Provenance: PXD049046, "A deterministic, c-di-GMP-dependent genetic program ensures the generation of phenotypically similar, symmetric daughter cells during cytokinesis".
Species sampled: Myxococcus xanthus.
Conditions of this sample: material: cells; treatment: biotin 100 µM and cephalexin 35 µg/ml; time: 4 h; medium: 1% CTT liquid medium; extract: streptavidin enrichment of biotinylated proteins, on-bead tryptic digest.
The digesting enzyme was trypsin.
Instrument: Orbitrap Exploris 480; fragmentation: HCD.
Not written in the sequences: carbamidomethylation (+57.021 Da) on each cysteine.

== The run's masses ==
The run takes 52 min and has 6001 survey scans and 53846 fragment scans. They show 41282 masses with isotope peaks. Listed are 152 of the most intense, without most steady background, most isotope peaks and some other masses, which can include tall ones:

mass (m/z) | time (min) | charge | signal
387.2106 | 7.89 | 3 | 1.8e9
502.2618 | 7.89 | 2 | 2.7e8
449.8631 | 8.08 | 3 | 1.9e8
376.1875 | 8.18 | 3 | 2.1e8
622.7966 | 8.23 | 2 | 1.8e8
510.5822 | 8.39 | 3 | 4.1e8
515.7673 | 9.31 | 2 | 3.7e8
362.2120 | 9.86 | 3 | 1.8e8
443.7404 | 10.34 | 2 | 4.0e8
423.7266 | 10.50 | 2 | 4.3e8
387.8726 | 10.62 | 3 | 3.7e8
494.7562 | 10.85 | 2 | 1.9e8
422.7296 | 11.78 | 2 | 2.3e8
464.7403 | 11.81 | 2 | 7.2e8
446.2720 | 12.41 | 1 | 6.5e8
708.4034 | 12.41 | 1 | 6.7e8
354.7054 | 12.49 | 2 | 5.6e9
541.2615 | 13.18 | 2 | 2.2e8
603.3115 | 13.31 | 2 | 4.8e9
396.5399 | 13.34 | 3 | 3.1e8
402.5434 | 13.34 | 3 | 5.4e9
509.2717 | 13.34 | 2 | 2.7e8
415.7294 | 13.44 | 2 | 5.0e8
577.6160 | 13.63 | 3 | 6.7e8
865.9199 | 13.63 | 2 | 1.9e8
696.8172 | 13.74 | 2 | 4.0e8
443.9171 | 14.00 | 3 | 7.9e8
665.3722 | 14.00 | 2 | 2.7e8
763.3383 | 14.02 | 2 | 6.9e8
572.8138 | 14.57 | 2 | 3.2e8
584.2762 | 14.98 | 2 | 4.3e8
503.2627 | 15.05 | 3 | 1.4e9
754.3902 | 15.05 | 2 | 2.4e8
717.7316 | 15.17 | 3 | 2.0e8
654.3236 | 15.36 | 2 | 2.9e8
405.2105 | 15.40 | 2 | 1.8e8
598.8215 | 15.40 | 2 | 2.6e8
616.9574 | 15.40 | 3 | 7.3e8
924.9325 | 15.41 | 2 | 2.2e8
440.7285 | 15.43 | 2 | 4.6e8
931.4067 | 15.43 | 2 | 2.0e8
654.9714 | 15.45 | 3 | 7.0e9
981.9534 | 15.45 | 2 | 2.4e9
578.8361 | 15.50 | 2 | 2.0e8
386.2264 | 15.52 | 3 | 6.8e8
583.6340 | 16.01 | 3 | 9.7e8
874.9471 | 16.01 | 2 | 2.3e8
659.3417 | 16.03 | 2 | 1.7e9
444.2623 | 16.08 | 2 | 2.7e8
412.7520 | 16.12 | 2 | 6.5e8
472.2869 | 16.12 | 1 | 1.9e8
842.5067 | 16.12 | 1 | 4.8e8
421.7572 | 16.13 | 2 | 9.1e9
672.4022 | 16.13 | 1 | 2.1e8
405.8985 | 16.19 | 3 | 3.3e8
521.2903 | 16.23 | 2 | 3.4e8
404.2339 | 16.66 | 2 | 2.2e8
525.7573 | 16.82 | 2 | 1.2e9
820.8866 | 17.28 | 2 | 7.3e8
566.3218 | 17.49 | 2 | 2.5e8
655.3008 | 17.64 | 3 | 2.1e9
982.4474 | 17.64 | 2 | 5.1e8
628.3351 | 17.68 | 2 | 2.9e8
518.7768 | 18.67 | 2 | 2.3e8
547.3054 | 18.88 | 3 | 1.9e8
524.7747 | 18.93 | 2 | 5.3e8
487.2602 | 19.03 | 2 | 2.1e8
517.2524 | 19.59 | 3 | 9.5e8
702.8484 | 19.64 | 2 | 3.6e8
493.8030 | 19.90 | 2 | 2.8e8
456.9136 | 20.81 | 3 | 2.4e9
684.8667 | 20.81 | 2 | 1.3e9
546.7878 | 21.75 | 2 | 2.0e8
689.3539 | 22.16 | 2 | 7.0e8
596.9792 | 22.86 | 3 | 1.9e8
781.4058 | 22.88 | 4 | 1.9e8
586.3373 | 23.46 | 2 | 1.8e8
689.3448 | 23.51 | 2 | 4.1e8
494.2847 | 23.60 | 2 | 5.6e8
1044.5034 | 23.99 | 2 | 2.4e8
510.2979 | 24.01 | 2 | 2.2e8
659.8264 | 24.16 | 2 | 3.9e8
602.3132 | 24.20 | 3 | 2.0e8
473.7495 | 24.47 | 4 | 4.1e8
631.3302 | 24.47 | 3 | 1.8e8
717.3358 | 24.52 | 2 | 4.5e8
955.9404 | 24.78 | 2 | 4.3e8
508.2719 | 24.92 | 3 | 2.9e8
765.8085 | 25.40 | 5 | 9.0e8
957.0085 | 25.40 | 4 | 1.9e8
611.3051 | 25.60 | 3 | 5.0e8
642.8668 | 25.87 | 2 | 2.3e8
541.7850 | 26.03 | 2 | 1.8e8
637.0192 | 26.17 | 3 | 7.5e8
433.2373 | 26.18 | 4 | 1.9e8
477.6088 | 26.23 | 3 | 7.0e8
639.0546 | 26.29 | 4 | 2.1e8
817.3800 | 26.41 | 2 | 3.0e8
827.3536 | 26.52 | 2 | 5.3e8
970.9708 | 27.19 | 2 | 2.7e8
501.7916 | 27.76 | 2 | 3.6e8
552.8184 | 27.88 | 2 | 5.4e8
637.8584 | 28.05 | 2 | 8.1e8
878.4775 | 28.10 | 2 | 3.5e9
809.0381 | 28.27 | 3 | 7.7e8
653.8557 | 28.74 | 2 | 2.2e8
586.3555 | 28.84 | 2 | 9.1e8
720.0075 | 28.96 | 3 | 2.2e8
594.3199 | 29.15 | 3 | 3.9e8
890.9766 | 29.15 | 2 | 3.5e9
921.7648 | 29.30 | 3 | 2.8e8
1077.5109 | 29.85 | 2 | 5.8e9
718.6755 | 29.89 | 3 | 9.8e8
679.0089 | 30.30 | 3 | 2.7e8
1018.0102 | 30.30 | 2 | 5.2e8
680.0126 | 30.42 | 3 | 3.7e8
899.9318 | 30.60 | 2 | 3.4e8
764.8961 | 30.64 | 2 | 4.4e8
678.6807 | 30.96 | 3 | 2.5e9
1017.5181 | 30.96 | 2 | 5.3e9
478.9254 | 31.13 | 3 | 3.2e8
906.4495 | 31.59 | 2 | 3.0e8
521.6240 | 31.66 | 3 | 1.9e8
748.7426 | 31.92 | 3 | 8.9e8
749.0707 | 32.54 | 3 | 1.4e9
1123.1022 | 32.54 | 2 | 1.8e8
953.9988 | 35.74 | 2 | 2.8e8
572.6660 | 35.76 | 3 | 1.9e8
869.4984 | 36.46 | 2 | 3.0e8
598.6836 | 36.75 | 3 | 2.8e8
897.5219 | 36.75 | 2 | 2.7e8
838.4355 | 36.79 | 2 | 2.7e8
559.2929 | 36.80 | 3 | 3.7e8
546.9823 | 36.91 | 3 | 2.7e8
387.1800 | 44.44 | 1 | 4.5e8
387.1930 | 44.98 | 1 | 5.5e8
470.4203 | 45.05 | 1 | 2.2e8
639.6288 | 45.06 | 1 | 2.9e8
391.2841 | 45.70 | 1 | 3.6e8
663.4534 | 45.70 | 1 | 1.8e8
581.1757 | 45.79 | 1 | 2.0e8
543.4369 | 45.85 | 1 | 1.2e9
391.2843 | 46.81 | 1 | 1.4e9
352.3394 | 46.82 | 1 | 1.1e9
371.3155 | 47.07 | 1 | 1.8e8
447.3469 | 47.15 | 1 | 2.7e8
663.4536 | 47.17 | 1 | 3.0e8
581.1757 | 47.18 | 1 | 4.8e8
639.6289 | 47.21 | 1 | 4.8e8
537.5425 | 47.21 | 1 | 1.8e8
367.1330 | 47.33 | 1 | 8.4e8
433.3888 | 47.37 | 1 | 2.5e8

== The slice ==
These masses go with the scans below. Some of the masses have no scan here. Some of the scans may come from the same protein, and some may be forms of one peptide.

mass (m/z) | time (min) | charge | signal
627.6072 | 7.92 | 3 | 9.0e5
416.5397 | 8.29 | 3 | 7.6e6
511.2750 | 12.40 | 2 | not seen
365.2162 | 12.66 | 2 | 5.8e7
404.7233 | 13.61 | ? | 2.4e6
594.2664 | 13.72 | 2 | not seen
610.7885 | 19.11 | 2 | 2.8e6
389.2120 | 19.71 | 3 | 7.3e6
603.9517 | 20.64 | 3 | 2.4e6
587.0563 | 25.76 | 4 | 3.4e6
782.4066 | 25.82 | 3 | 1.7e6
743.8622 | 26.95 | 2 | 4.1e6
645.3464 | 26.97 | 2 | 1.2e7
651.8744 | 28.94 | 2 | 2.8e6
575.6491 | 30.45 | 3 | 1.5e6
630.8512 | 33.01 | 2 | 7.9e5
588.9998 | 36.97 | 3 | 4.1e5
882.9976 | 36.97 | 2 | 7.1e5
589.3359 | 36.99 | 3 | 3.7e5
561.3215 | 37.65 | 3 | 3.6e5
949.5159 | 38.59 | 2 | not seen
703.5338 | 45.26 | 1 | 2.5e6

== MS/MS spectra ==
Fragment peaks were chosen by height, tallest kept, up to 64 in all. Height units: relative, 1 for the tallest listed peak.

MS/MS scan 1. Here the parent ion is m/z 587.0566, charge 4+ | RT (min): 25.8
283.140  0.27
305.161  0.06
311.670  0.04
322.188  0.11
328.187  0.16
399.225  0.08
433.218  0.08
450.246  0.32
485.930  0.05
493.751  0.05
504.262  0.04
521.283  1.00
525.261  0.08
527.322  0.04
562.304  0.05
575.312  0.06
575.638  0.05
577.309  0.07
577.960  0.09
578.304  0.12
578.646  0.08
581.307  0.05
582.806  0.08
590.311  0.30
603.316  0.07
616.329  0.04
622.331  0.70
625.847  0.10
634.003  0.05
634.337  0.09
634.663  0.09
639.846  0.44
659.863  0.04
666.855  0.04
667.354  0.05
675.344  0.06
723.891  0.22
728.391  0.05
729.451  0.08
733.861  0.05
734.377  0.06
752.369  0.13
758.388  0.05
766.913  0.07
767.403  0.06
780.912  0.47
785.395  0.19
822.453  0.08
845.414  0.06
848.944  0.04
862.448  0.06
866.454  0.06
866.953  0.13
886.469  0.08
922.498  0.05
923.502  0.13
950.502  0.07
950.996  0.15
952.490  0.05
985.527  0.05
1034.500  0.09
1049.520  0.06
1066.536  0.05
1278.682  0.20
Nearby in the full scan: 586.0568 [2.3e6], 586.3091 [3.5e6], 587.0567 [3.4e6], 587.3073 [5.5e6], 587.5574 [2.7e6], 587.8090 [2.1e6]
Ranked matches:
1) VLDAKPFDVHGVPANYTAQFR - secure
Source protein: Membrane protein (MXAN_6520, Q1CY80)
Peaks accounted for:
m/z 283.140: PAN internal
m/z 305.161: y2-NH3
m/z 311.670: y5²⁺
m/z 322.188: y2
m/z 328.187: b3
m/z 399.225: b4
m/z 433.218: y3-NH3
m/z 450.246: y3
m/z 504.262: y4-NH3
m/z 521.283: y4
m/z 525.261: y9-H2O²⁺
m/z 527.322: b5
m/z 581.307: b11-H2O²⁺
m/z 582.806: prec-NH3⁴⁺
m/z 590.311: b11²⁺
m/z 622.331: y5
m/z 639.846: b12²⁺
m/z 675.344: b19³⁺
m/z 723.891: b14²⁺
m/z 780.912: b15²⁺
m/z 785.395: y6
m/z 862.448: b16²⁺
m/z 886.469: b8
m/z 985.527: b9
m/z 1049.520: y9-H2O
m/z 1278.682: b12

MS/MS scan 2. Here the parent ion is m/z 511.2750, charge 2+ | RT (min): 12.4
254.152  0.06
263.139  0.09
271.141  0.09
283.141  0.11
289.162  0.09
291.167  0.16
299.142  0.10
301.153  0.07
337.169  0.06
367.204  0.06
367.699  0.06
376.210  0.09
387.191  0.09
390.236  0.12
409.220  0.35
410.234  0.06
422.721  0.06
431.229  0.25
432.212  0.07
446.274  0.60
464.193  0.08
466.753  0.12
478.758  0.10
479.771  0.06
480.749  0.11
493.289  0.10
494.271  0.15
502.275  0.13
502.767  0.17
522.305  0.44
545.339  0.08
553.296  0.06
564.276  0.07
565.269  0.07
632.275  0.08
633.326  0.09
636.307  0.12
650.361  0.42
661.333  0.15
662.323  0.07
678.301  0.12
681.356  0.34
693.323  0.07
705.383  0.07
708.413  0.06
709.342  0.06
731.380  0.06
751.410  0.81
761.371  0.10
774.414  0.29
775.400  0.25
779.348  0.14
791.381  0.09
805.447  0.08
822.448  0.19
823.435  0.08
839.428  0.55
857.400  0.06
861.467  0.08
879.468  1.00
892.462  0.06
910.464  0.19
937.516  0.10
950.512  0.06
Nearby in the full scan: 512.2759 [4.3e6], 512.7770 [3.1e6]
Ranked matches:
1) AAGATQLYAR - secure
Source protein: Membrane protein (MXAN_6520, Q1CY80)
Peaks accounted for:
m/z 271.141: b4
m/z 283.141: ATQ-H2O internal
m/z 301.153: ATQ internal
m/z 367.204: y6-H2O²⁺
m/z 367.699: y6-NH3²⁺
m/z 376.210: y6²⁺
m/z 409.220: y3
m/z 431.229: y8-H2O²⁺
m/z 466.753: y9-H2O²⁺
m/z 502.275: prec-H2O²⁺
m/z 502.767: prec-NH3²⁺
m/z 522.305: y4
m/z 650.361: y5
m/z 751.410: y6
m/z 822.448: y7
m/z 861.467: y8-H2O
m/z 879.468: y8
m/z 950.512: y9

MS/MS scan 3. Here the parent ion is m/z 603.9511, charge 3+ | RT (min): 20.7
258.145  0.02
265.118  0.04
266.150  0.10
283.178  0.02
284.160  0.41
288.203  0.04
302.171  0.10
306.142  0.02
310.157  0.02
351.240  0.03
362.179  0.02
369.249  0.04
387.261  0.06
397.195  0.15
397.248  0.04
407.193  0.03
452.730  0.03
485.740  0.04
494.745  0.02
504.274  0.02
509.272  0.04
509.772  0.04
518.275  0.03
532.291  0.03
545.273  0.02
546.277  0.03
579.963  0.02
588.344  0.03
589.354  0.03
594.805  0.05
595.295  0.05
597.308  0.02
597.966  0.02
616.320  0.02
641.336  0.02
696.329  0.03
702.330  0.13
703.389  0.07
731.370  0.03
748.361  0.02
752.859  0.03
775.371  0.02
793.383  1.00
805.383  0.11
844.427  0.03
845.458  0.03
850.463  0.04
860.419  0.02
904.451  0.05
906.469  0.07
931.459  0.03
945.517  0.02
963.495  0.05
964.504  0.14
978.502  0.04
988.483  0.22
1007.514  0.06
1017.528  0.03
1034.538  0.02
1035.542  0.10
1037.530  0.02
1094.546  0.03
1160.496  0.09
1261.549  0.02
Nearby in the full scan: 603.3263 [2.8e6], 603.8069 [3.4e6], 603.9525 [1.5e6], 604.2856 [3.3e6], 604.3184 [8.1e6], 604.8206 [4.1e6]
Ranked matches:
1) AAYTPGKFDQDAWDPK - probable
Source protein: Membrane protein (MXAN_6520, Q1CY80)
Peaks accounted for:
m/z 306.142: b3
m/z 407.193: b4
m/z 545.273: y4
m/z 616.320: y5
m/z 702.330: y12²⁺
m/z 752.859: y13²⁺
Probable second peptide in the scan: STLVGHDTFTK, 2+, precursor 603.31. Ions: b3 302.171, y6 748.361, y7 805.383, y8 904.451

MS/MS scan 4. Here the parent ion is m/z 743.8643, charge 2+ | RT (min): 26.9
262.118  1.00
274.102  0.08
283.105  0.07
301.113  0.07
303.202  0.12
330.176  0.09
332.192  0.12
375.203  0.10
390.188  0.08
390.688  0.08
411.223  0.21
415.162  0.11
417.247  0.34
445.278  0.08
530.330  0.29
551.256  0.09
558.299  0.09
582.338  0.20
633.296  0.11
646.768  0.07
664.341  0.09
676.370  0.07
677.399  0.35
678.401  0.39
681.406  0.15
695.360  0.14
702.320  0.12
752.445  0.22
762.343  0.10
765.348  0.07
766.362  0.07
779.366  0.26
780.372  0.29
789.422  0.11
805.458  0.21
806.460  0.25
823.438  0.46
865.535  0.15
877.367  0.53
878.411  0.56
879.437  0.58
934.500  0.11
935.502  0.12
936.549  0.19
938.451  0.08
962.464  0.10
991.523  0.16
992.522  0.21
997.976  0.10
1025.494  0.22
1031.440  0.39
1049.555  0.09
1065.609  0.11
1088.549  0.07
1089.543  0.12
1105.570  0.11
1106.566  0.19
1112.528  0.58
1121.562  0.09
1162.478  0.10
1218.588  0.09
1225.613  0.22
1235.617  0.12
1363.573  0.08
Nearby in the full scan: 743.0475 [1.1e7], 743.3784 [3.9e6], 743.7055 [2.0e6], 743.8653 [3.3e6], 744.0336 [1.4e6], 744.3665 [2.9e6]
Ranked matches:
1) FNISSDPMAIYTK - secure
Source protein: Membrane protein (MXAN_6520, Q1CY80)
Peaks accounted for:
m/z 262.118: b2
m/z 375.203: b3
m/z 411.223: y3
m/z 415.162: DPMA internal
m/z 823.438: y7
m/z 1025.494: y9
m/z 1112.528: y10
m/z 1225.613: y11
Probable second peptide in the scan: RDFVDEDPGMEALAVHINAK, 3+, precursor 743.03. Ions: y3 332.192, y4 445.278, y5 582.338, b5 633.296, y6 681.406, y7 752.445, b6 762.343, b7 877.367, b9 1031.440, y10 1065.609, b10 1162.478

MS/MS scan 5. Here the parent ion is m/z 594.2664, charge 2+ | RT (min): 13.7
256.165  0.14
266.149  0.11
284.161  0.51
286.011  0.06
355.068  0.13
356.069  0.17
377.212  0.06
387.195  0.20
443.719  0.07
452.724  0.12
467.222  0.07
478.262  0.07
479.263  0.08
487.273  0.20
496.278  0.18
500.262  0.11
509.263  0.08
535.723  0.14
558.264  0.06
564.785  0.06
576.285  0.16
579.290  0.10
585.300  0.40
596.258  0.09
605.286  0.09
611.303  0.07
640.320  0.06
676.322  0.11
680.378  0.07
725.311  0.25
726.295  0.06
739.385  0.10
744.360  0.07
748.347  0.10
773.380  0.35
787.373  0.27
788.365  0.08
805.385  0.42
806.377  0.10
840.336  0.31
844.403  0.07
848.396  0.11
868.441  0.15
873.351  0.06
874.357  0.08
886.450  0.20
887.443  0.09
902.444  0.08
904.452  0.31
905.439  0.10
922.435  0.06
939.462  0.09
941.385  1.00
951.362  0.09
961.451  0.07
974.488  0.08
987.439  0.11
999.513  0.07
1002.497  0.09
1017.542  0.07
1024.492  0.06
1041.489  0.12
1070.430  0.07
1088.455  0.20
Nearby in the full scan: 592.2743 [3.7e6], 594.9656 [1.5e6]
Ranked matches:
1) VFTDEEYER - secure
Source protein: UDP-glucose 4-epimerase (MXAN_5039, Q1D2C9)
Peaks accounted for:
m/z 467.222: y3
m/z 535.723: y8-H2O²⁺
m/z 725.311: y5
m/z 840.336: y6
m/z 941.385: y7
m/z 1070.430: y8-H2O
m/z 1088.455: y8

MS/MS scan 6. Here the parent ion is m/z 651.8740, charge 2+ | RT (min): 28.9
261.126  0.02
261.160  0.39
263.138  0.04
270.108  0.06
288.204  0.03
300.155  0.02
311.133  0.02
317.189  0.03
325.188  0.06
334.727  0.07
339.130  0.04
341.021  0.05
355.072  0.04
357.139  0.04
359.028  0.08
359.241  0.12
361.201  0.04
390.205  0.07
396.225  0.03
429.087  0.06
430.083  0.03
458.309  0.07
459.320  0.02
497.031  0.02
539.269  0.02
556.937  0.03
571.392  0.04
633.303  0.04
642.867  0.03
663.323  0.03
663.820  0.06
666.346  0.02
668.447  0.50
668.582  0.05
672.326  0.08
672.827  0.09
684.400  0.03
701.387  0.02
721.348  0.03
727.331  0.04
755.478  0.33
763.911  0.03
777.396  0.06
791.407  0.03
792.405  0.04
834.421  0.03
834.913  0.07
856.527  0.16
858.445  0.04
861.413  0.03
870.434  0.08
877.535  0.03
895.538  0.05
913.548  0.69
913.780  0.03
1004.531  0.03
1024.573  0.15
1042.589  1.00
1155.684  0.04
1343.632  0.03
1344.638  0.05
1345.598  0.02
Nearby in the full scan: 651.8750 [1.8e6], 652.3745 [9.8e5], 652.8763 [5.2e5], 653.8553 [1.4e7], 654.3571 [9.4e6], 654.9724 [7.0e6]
Ranked matches:
1) FLEGTSPLVALR - secure
Source protein: Membrane protein (MXAN_6520, Q1CY80)
Peaks accounted for:
m/z 261.160: b2
m/z 288.204: y2
m/z 300.155: LEG internal
m/z 334.727: y6²⁺
m/z 359.241: y3
m/z 390.205: b3
m/z 458.309: y4
m/z 571.392: y5
m/z 642.867: prec-H2O²⁺
m/z 668.447: y6
m/z 755.478: y7
m/z 856.527: y8
m/z 895.538: y9-H2O
m/z 913.548: y9
m/z 1024.573: y10-H2O
m/z 1042.589: y10
m/z 1155.684: y11

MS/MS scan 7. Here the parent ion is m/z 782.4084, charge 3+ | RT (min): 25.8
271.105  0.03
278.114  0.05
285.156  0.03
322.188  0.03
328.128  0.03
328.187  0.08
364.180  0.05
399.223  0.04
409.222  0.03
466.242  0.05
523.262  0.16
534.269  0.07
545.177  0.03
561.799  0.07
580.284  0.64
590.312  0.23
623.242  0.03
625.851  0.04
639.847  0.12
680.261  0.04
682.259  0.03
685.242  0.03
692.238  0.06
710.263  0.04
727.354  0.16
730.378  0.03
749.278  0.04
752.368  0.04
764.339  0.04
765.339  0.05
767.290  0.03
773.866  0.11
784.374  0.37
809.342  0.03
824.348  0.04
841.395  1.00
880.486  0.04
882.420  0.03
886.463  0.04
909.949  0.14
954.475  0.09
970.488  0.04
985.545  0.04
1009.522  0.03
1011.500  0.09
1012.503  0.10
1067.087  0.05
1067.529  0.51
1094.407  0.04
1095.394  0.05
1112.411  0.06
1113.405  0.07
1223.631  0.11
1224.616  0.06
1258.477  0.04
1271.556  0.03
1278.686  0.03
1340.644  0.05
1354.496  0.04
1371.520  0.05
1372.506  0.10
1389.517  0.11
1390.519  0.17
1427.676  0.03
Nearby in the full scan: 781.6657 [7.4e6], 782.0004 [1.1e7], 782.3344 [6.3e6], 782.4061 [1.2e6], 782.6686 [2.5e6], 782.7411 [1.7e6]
The same neutral mass as scan 1, at another charge and at about the same time. The peaks in common include scan 1's b3, b4, b8, b9, b11²⁺, b12, b12²⁺ and y2.
Ranked matches:
1) VLDAKPFDVHGVPANYTAQFR - secure
Source protein: Membrane protein (MXAN_6520, Q1CY80)
Peaks accounted for:
m/z 322.188: y2
m/z 328.187: b3
m/z 399.223: b4
m/z 534.269: y9²⁺
m/z 561.799: b10²⁺
m/z 590.312: b11²⁺
m/z 639.847: b12²⁺
m/z 730.378: y13²⁺
m/z 882.420: y7-NH3
m/z 886.463: b8
m/z 909.949: y16²⁺
m/z 970.488: y8
m/z 985.545: b9
m/z 1009.522: y18²⁺
m/z 1012.503: b19²⁺
m/z 1067.529: y9
m/z 1223.631: y11
m/z 1278.686: b12

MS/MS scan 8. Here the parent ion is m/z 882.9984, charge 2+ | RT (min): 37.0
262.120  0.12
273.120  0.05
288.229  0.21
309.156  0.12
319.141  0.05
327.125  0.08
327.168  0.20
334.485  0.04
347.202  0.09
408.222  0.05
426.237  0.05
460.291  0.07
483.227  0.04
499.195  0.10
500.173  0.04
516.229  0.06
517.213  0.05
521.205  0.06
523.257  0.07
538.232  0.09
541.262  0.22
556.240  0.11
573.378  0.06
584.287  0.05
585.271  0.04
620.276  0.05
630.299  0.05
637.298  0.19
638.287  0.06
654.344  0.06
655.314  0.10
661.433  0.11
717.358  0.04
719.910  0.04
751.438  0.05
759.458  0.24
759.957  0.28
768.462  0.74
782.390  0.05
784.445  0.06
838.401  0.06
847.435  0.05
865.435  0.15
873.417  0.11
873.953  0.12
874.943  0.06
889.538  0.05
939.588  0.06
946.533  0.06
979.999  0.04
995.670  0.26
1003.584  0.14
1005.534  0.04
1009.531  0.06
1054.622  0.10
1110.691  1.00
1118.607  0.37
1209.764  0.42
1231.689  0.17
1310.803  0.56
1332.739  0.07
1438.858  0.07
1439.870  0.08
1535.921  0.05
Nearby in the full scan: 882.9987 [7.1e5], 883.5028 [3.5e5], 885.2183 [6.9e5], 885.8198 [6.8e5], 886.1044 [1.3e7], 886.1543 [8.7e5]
Ranked matches:
1) NDPQTVDIPVILLTAR - secure
Source protein: histidine kinase (BHS09_12515, A0AAE6FZ22)
Peaks accounted for:
m/z 309.156: PQT-H2O internal
m/z 327.125: b3
m/z 327.168: PQT internal
m/z 347.202: y3
m/z 426.237: PQTV internal
m/z 460.291: y4
m/z 538.232: b5-H2O
m/z 541.262: PQTVD internal
m/z 556.240: b5
m/z 573.378: y5
m/z 637.298: b6-H2O
m/z 638.287: b6-NH3
m/z 654.344: PQTVDI internal
m/z 655.314: b6
m/z 759.458: y14-H2O²⁺
m/z 759.957: y14-NH3²⁺
m/z 768.462: y14²⁺
m/z 995.670: y9
m/z 1110.691: y10
m/z 1209.764: y11
m/z 1310.803: y12
m/z 1438.858: y13
m/z 1439.870: y13+i
m/z 1535.921: y14

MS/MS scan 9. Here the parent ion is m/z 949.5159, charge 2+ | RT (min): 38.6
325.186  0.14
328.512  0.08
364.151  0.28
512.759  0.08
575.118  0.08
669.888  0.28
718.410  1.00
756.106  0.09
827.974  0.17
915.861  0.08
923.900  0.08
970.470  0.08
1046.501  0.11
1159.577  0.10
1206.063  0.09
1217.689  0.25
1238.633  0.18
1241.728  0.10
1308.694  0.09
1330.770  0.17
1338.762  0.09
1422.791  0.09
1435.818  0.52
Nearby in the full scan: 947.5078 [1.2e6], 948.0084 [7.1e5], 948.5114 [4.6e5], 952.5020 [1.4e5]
Ranked matches:
1) TDFVPPPTLAVTEELLR - probable
Source protein: adenosine deaminase (BHS09_07510, A0AAE6FXB9)
Peaks accounted for:
m/z 364.151: b3
m/z 669.888: y12²⁺
m/z 718.410: y13²⁺
m/z 1241.728: y11
m/z 1338.762: y12
m/z 1435.818: y13

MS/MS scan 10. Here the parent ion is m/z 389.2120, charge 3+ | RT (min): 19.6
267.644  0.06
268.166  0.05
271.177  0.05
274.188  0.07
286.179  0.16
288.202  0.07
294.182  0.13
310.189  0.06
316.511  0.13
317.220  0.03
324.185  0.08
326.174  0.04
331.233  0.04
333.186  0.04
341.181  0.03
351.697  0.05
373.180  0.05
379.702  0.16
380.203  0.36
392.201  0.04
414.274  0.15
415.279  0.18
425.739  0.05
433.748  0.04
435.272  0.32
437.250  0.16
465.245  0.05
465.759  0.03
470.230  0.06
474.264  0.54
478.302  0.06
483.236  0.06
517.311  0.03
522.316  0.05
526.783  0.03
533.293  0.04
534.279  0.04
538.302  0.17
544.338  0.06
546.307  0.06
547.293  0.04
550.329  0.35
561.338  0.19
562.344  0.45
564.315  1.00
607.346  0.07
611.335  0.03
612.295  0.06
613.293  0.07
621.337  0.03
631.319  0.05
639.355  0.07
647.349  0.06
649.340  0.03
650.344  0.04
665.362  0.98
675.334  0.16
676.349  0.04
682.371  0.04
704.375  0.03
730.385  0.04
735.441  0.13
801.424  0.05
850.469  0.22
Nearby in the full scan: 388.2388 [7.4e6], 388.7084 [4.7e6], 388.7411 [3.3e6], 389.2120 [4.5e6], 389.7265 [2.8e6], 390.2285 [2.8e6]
Ranked matches: unknown
A peptide near this m/z would explain some peaks: AFPDKEFLAK, 3+, precursor 389.21. Ions: y3 331.233, y4 478.302, y5 607.346, y6 735.441, y7 850.469

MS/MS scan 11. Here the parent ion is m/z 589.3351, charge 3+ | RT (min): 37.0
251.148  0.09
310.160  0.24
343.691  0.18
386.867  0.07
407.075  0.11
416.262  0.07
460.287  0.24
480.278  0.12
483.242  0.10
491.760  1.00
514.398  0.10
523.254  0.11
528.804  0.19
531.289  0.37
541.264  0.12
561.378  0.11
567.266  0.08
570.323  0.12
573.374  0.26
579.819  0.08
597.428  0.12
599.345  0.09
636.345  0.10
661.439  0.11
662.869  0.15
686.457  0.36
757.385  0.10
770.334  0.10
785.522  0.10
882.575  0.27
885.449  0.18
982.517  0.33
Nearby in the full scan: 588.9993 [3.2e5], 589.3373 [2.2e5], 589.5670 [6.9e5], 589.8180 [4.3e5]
Ranked matches:
1) NDPQTVDIPVILLTAR as its M+1 isotope - probable
Source protein: histidine kinase (BHS09_12515, A0AAE6FZ22)
Peaks accounted for:
m/z 460.287: y4
m/z 541.264: PQTVD internal
m/z 573.374: y5
m/z 686.457: y6
m/z 770.334: b7
m/z 785.522: y7
m/z 882.575: y8

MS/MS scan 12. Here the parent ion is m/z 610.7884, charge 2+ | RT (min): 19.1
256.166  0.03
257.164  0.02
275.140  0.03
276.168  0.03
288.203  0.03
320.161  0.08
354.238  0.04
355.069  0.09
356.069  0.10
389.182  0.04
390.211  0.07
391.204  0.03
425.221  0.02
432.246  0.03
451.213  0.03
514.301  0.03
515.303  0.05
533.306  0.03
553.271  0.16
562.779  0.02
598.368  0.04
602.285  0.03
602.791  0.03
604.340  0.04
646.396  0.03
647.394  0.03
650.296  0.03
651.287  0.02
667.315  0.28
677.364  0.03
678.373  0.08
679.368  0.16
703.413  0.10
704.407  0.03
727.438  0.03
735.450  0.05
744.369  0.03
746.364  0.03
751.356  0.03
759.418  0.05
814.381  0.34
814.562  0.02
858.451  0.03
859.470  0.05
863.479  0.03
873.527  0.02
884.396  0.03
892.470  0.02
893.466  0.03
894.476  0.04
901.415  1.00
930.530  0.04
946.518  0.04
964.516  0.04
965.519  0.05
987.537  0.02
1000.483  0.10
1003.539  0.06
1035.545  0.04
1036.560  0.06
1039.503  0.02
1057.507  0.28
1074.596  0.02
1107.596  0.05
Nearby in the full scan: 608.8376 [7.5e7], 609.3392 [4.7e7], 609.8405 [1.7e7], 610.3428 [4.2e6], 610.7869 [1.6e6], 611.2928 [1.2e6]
Ranked matches:
1) YGVSFNYNTR - secure
Source protein: Membrane protein (MXAN_6520, Q1CY80)
Peaks accounted for:
m/z 276.168: y2
m/z 320.161: b3
m/z 389.182: b4-H2O
m/z 390.211: y3
m/z 451.213: y7²⁺
m/z 553.271: y4
m/z 602.285: prec-NH3²⁺
m/z 602.791: prec-NH3²⁺+i
m/z 650.296: b6-H2O
m/z 651.287: b6-NH3
m/z 667.315: y5
m/z 814.381: y6
m/z 884.396: y7-NH3
m/z 901.415: y7
m/z 1000.483: y8
m/z 1039.503: y9-H2O
m/z 1057.507: y9

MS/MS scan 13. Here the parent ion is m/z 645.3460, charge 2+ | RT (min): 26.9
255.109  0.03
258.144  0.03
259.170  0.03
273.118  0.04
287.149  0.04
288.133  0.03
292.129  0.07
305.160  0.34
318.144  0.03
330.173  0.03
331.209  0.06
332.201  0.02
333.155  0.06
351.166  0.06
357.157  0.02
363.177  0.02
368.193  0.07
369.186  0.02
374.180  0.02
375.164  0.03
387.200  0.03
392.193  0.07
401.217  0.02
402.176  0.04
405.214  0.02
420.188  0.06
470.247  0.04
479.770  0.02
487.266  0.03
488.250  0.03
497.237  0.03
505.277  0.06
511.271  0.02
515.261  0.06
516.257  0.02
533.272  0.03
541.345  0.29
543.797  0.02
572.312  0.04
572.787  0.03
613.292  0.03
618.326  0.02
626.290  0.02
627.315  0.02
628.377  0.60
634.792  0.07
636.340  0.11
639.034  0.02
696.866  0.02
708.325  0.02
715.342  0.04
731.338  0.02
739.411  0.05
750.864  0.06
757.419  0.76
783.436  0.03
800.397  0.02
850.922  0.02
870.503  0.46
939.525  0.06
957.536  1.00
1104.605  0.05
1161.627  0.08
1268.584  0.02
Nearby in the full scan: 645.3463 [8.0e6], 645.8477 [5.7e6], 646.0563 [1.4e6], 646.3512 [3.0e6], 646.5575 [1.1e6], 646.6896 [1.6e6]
Ranked matches:
1) GAGFSLESPLGVR - secure
Source protein: UDP-glucose 4-epimerase (MXAN_5039, Q1D2C9)
Peaks accounted for:
m/z 292.129: GFS internal
m/z 305.160: a4
m/z 331.209: y3
m/z 333.155: b4
m/z 392.193: a5
m/z 402.176: b5-H2O
m/z 405.214: GFSL internal
m/z 420.188: b5
m/z 505.277: a6
m/z 515.261: b6-H2O
m/z 533.272: b6
m/z 541.345: y5
m/z 543.797: y10-H2O²⁺
m/z 572.312: y11-H2O²⁺
m/z 628.377: y6
m/z 636.340: prec-H2O²⁺
m/z 731.338: b8-H2O
m/z 739.411: y7-H2O
m/z 757.419: y7
m/z 870.503: y8
m/z 939.525: y9-H2O
m/z 957.536: y9
m/z 1104.605: y10
m/z 1161.627: y11

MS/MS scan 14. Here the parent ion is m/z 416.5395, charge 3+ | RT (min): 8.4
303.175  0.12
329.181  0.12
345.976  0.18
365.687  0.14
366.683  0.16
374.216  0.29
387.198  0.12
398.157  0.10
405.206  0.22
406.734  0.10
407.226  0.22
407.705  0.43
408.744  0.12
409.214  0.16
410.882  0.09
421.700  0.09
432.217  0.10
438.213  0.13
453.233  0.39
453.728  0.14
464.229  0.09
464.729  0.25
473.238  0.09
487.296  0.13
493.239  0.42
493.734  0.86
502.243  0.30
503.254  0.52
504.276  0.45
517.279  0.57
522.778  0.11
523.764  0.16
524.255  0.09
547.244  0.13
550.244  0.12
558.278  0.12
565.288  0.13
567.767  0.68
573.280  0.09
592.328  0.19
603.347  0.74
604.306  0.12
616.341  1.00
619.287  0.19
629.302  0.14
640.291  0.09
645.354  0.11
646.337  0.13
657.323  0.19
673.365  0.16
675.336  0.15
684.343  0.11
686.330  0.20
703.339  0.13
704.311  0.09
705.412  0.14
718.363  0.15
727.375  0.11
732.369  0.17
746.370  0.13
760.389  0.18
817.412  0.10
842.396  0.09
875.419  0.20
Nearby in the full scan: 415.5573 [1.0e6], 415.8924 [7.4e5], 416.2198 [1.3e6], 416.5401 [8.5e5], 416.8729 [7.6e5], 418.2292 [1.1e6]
Ranked matches:
1) IMQDDKENVR - secure
Source protein: Membrane protein (MXAN_6520, Q1CY80)
Peaks accounted for:
m/z 438.213: y7²⁺
m/z 493.239: y8-H2O²⁺
m/z 493.734: y8-NH3²⁺
m/z 502.243: y8²⁺
m/z 517.279: y4
m/z 567.767: y9²⁺
m/z 760.389: y6
m/z 875.419: y7

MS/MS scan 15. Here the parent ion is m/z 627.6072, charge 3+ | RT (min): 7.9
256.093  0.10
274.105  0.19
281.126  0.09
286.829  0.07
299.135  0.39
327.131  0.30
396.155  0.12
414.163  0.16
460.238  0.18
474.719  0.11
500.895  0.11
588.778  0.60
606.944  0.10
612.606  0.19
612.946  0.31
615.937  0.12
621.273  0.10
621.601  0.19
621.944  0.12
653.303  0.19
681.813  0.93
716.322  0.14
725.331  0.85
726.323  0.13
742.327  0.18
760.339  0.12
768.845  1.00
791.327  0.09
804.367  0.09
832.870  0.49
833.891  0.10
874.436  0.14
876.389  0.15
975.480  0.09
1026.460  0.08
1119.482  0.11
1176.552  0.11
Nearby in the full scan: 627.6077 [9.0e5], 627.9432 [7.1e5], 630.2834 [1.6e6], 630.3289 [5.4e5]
Ranked matches:
1) ESGASSGEGGSTGGGKDSEPK - secure
Source protein: Membrane protein (MXAN_6520, Q1CY80)
Peaks accounted for:
m/z 256.093: b3-H2O
m/z 274.105: b3
m/z 327.131: b4-H2O
m/z 414.163: b5-H2O
m/z 460.238: y4
m/z 588.778: y13²⁺
m/z 621.601: prec-H2O³⁺
m/z 621.944: prec-NH3³⁺
m/z 653.303: y14²⁺
m/z 681.813: y15²⁺
m/z 716.322: y16-H2O²⁺
m/z 725.331: y16²⁺
m/z 760.339: y17-NH3²⁺
m/z 768.845: y17²⁺
m/z 804.367: y18²⁺
m/z 832.870: y19²⁺
m/z 874.436: y9
m/z 876.389: y20²⁺
m/z 975.480: y10
m/z 1176.552: y13

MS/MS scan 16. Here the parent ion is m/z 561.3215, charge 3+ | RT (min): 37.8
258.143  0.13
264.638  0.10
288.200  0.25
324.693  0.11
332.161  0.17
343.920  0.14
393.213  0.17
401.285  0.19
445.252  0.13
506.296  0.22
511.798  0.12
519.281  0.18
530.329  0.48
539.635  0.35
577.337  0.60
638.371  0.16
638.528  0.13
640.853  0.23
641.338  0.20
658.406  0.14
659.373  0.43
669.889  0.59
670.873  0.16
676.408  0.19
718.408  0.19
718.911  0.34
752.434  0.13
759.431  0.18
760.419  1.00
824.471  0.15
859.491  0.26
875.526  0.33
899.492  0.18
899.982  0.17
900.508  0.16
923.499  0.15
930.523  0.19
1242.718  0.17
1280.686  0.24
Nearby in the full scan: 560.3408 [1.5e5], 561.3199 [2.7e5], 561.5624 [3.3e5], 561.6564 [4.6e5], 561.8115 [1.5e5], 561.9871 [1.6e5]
Ranked matches:
1) FVPPPTLAVTEELLR - secure
Source protein: adenosine deaminase (BHS09_07510, A0AAE6FXB9)
Peaks accounted for:
m/z 288.200: y2
m/z 393.213: PPPT internal
m/z 401.285: y3
m/z 506.296: PPPTL internal
m/z 530.329: y4
m/z 577.337: PPPTLA internal
m/z 659.373: y5
m/z 669.889: y12²⁺
m/z 718.408: y13²⁺
m/z 752.434: b7
m/z 759.431: y14-NH3²⁺
m/z 760.419: y6
m/z 859.491: y7
m/z 930.523: y8

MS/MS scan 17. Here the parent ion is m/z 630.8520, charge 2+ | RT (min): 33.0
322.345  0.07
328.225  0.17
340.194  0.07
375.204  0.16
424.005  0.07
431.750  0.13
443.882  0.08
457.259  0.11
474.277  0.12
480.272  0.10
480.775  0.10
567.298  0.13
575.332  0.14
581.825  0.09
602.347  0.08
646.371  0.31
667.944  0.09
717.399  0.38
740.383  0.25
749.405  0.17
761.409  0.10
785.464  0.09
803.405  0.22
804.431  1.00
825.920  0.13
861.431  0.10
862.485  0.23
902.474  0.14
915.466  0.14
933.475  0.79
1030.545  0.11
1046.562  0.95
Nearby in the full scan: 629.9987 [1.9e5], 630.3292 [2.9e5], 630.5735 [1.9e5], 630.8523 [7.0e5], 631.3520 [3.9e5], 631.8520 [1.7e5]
Ranked matches:
1) TLLESAATWLR - secure
Source protein: N-acetyltransferase (HNV28_13125, A0A7Y4MQT0)
Peaks accounted for:
m/z 328.225: b3
m/z 457.259: b4
m/z 474.277: y3
m/z 575.332: y4
m/z 646.371: y5
m/z 717.399: y6
m/z 804.431: y7
m/z 915.466: y8-H2O
m/z 933.475: y8
m/z 1046.562: y9

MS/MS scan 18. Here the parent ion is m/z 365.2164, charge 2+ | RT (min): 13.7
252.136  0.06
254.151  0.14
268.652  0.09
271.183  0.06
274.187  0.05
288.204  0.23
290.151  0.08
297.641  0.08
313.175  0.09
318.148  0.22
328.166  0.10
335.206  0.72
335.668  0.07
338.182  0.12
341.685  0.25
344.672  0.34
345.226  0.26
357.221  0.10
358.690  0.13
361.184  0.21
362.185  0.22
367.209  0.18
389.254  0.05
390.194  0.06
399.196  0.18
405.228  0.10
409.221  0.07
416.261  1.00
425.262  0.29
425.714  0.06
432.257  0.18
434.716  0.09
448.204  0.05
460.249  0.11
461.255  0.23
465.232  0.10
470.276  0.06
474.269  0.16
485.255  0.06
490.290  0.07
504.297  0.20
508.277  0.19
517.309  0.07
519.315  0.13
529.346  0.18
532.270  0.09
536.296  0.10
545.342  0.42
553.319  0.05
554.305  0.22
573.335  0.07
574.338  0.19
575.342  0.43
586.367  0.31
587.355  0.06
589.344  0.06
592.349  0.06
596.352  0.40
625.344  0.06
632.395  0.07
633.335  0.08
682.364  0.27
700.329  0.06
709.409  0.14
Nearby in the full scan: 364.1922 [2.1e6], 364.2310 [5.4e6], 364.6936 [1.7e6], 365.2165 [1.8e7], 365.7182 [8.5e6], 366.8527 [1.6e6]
Ranked matches: unidentified

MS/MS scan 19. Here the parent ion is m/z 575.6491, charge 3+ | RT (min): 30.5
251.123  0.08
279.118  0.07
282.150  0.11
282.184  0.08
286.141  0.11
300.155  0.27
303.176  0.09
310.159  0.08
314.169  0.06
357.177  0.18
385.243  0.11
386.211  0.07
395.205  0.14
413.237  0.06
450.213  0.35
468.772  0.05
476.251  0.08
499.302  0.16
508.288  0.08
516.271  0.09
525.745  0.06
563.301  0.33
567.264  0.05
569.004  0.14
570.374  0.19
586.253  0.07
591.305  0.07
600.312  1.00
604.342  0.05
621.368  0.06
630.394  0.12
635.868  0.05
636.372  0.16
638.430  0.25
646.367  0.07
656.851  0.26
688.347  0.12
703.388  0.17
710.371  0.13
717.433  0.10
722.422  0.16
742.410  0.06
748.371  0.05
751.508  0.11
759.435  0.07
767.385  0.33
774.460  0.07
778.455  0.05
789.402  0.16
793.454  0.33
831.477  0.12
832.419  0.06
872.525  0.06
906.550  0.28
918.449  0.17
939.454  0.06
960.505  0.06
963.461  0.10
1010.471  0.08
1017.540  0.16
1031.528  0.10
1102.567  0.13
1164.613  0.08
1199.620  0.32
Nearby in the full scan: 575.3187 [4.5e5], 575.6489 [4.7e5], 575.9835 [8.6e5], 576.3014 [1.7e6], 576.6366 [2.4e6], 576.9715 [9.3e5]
Ranked matches:
1) LEGILPALETSHAFAR - secure
Source protein: Tryptophan synthase beta chain (trpB, A0AAE6G5H1)
Peaks accounted for:
m/z 282.150: b3-H2O
m/z 282.184: LPA internal
m/z 300.155: b3
m/z 314.169: ALE internal
m/z 385.243: a4
m/z 395.205: y7²⁺
m/z 413.237: b4
m/z 516.271: y9²⁺
m/z 591.305: y11-H2O²⁺
m/z 600.312: y11²⁺
m/z 656.851: y12²⁺
m/z 688.347: y6
m/z 789.402: y7
m/z 918.449: y8
m/z 1031.528: y9
m/z 1102.567: y10
m/z 1199.620: y11
Probable second peptide in the scan: KLGTGLFGGEGFIM(ox)QR, 3+, precursor 576.30. Ions: y2 303.176, y3 450.213, y4 563.301, y5 710.371, b7 717.433, y6 767.385, b9 831.477, y9 1010.471, b11 1017.540, b12 1164.613

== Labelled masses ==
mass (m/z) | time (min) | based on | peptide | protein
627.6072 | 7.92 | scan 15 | ESGASSGEGGSTGGGKDSEPK | Membrane protein (Q1CY80)
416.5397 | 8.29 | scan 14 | IMQDDKENVR | Membrane protein (Q1CY80)
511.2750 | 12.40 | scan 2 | AAGATQLYAR | Membrane protein (Q1CY80)
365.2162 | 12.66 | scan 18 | unassigned | -
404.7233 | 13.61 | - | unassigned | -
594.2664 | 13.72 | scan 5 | VFTDEEYER | UDP-glucose 4-epimerase (Q1D2C9)
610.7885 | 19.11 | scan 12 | YGVSFNYNTR | Membrane protein (Q1CY80)
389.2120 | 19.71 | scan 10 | unassigned | -
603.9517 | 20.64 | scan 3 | AAYTPGKFDQDAWDPK | Membrane protein (Q1CY80)
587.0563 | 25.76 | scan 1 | VLDAKPFDVHGVPANYTAQFR | Membrane protein (Q1CY80)
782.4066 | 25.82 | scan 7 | VLDAKPFDVHGVPANYTAQFR | Membrane protein (Q1CY80)
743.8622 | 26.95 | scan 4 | FNISSDPMAIYTK | Membrane protein (Q1CY80)
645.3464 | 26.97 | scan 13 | GAGFSLESPLGVR | UDP-glucose 4-epimerase (Q1D2C9)
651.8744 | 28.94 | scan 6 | FLEGTSPLVALR | Membrane protein (Q1CY80)
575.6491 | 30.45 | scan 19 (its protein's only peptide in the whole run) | LEGILPALETSHAFAR | trpB (rests on one peptide)
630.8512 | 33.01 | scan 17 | TLLESAATWLR | N-acetyltransferase (A0A7Y4MQT0)
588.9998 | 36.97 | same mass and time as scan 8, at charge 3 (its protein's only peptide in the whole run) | NDPQTVDIPVILLTAR | histidine kinase (A0AAE6FZ22) (rests on one peptide)
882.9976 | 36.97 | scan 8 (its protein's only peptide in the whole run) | NDPQTVDIPVILLTAR | histidine kinase (A0AAE6FZ22) (rests on one peptide)
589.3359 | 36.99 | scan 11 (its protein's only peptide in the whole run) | NDPQTVDIPVILLTAR as its M+1 isotope | histidine kinase (A0AAE6FZ22) (rests on one peptide)
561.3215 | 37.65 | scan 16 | FVPPPTLAVTEELLR | adenosine deaminase (A0AAE6FXB9)
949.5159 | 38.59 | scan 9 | TDFVPPPTLAVTEELLR | adenosine deaminase (A0AAE6FXB9)
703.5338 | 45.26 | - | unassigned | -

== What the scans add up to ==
- Scans 1, 2, 3, 4, 6, 7, 12, 14 and 15: 8 peptides of Membrane protein (MXAN_6520, Q1CY80). These scans cover residues 101-110, 498-507, 527-539, 618-638, 678-693, 703-712, 797-808 and 872-892 of its 894 residues.
- Scans 5 and 13: 2 peptides of UDP-glucose 4-epimerase (MXAN_5039, Q1D2C9). These scans cover residues 105-117 and 124-132 of its 145 residues.
- Scans 9 and 16: 2 peptides of adenosine deaminase (BHS09_07510, A0AAE6FXB9). These scans cover residues 22-38 of its 386 residues.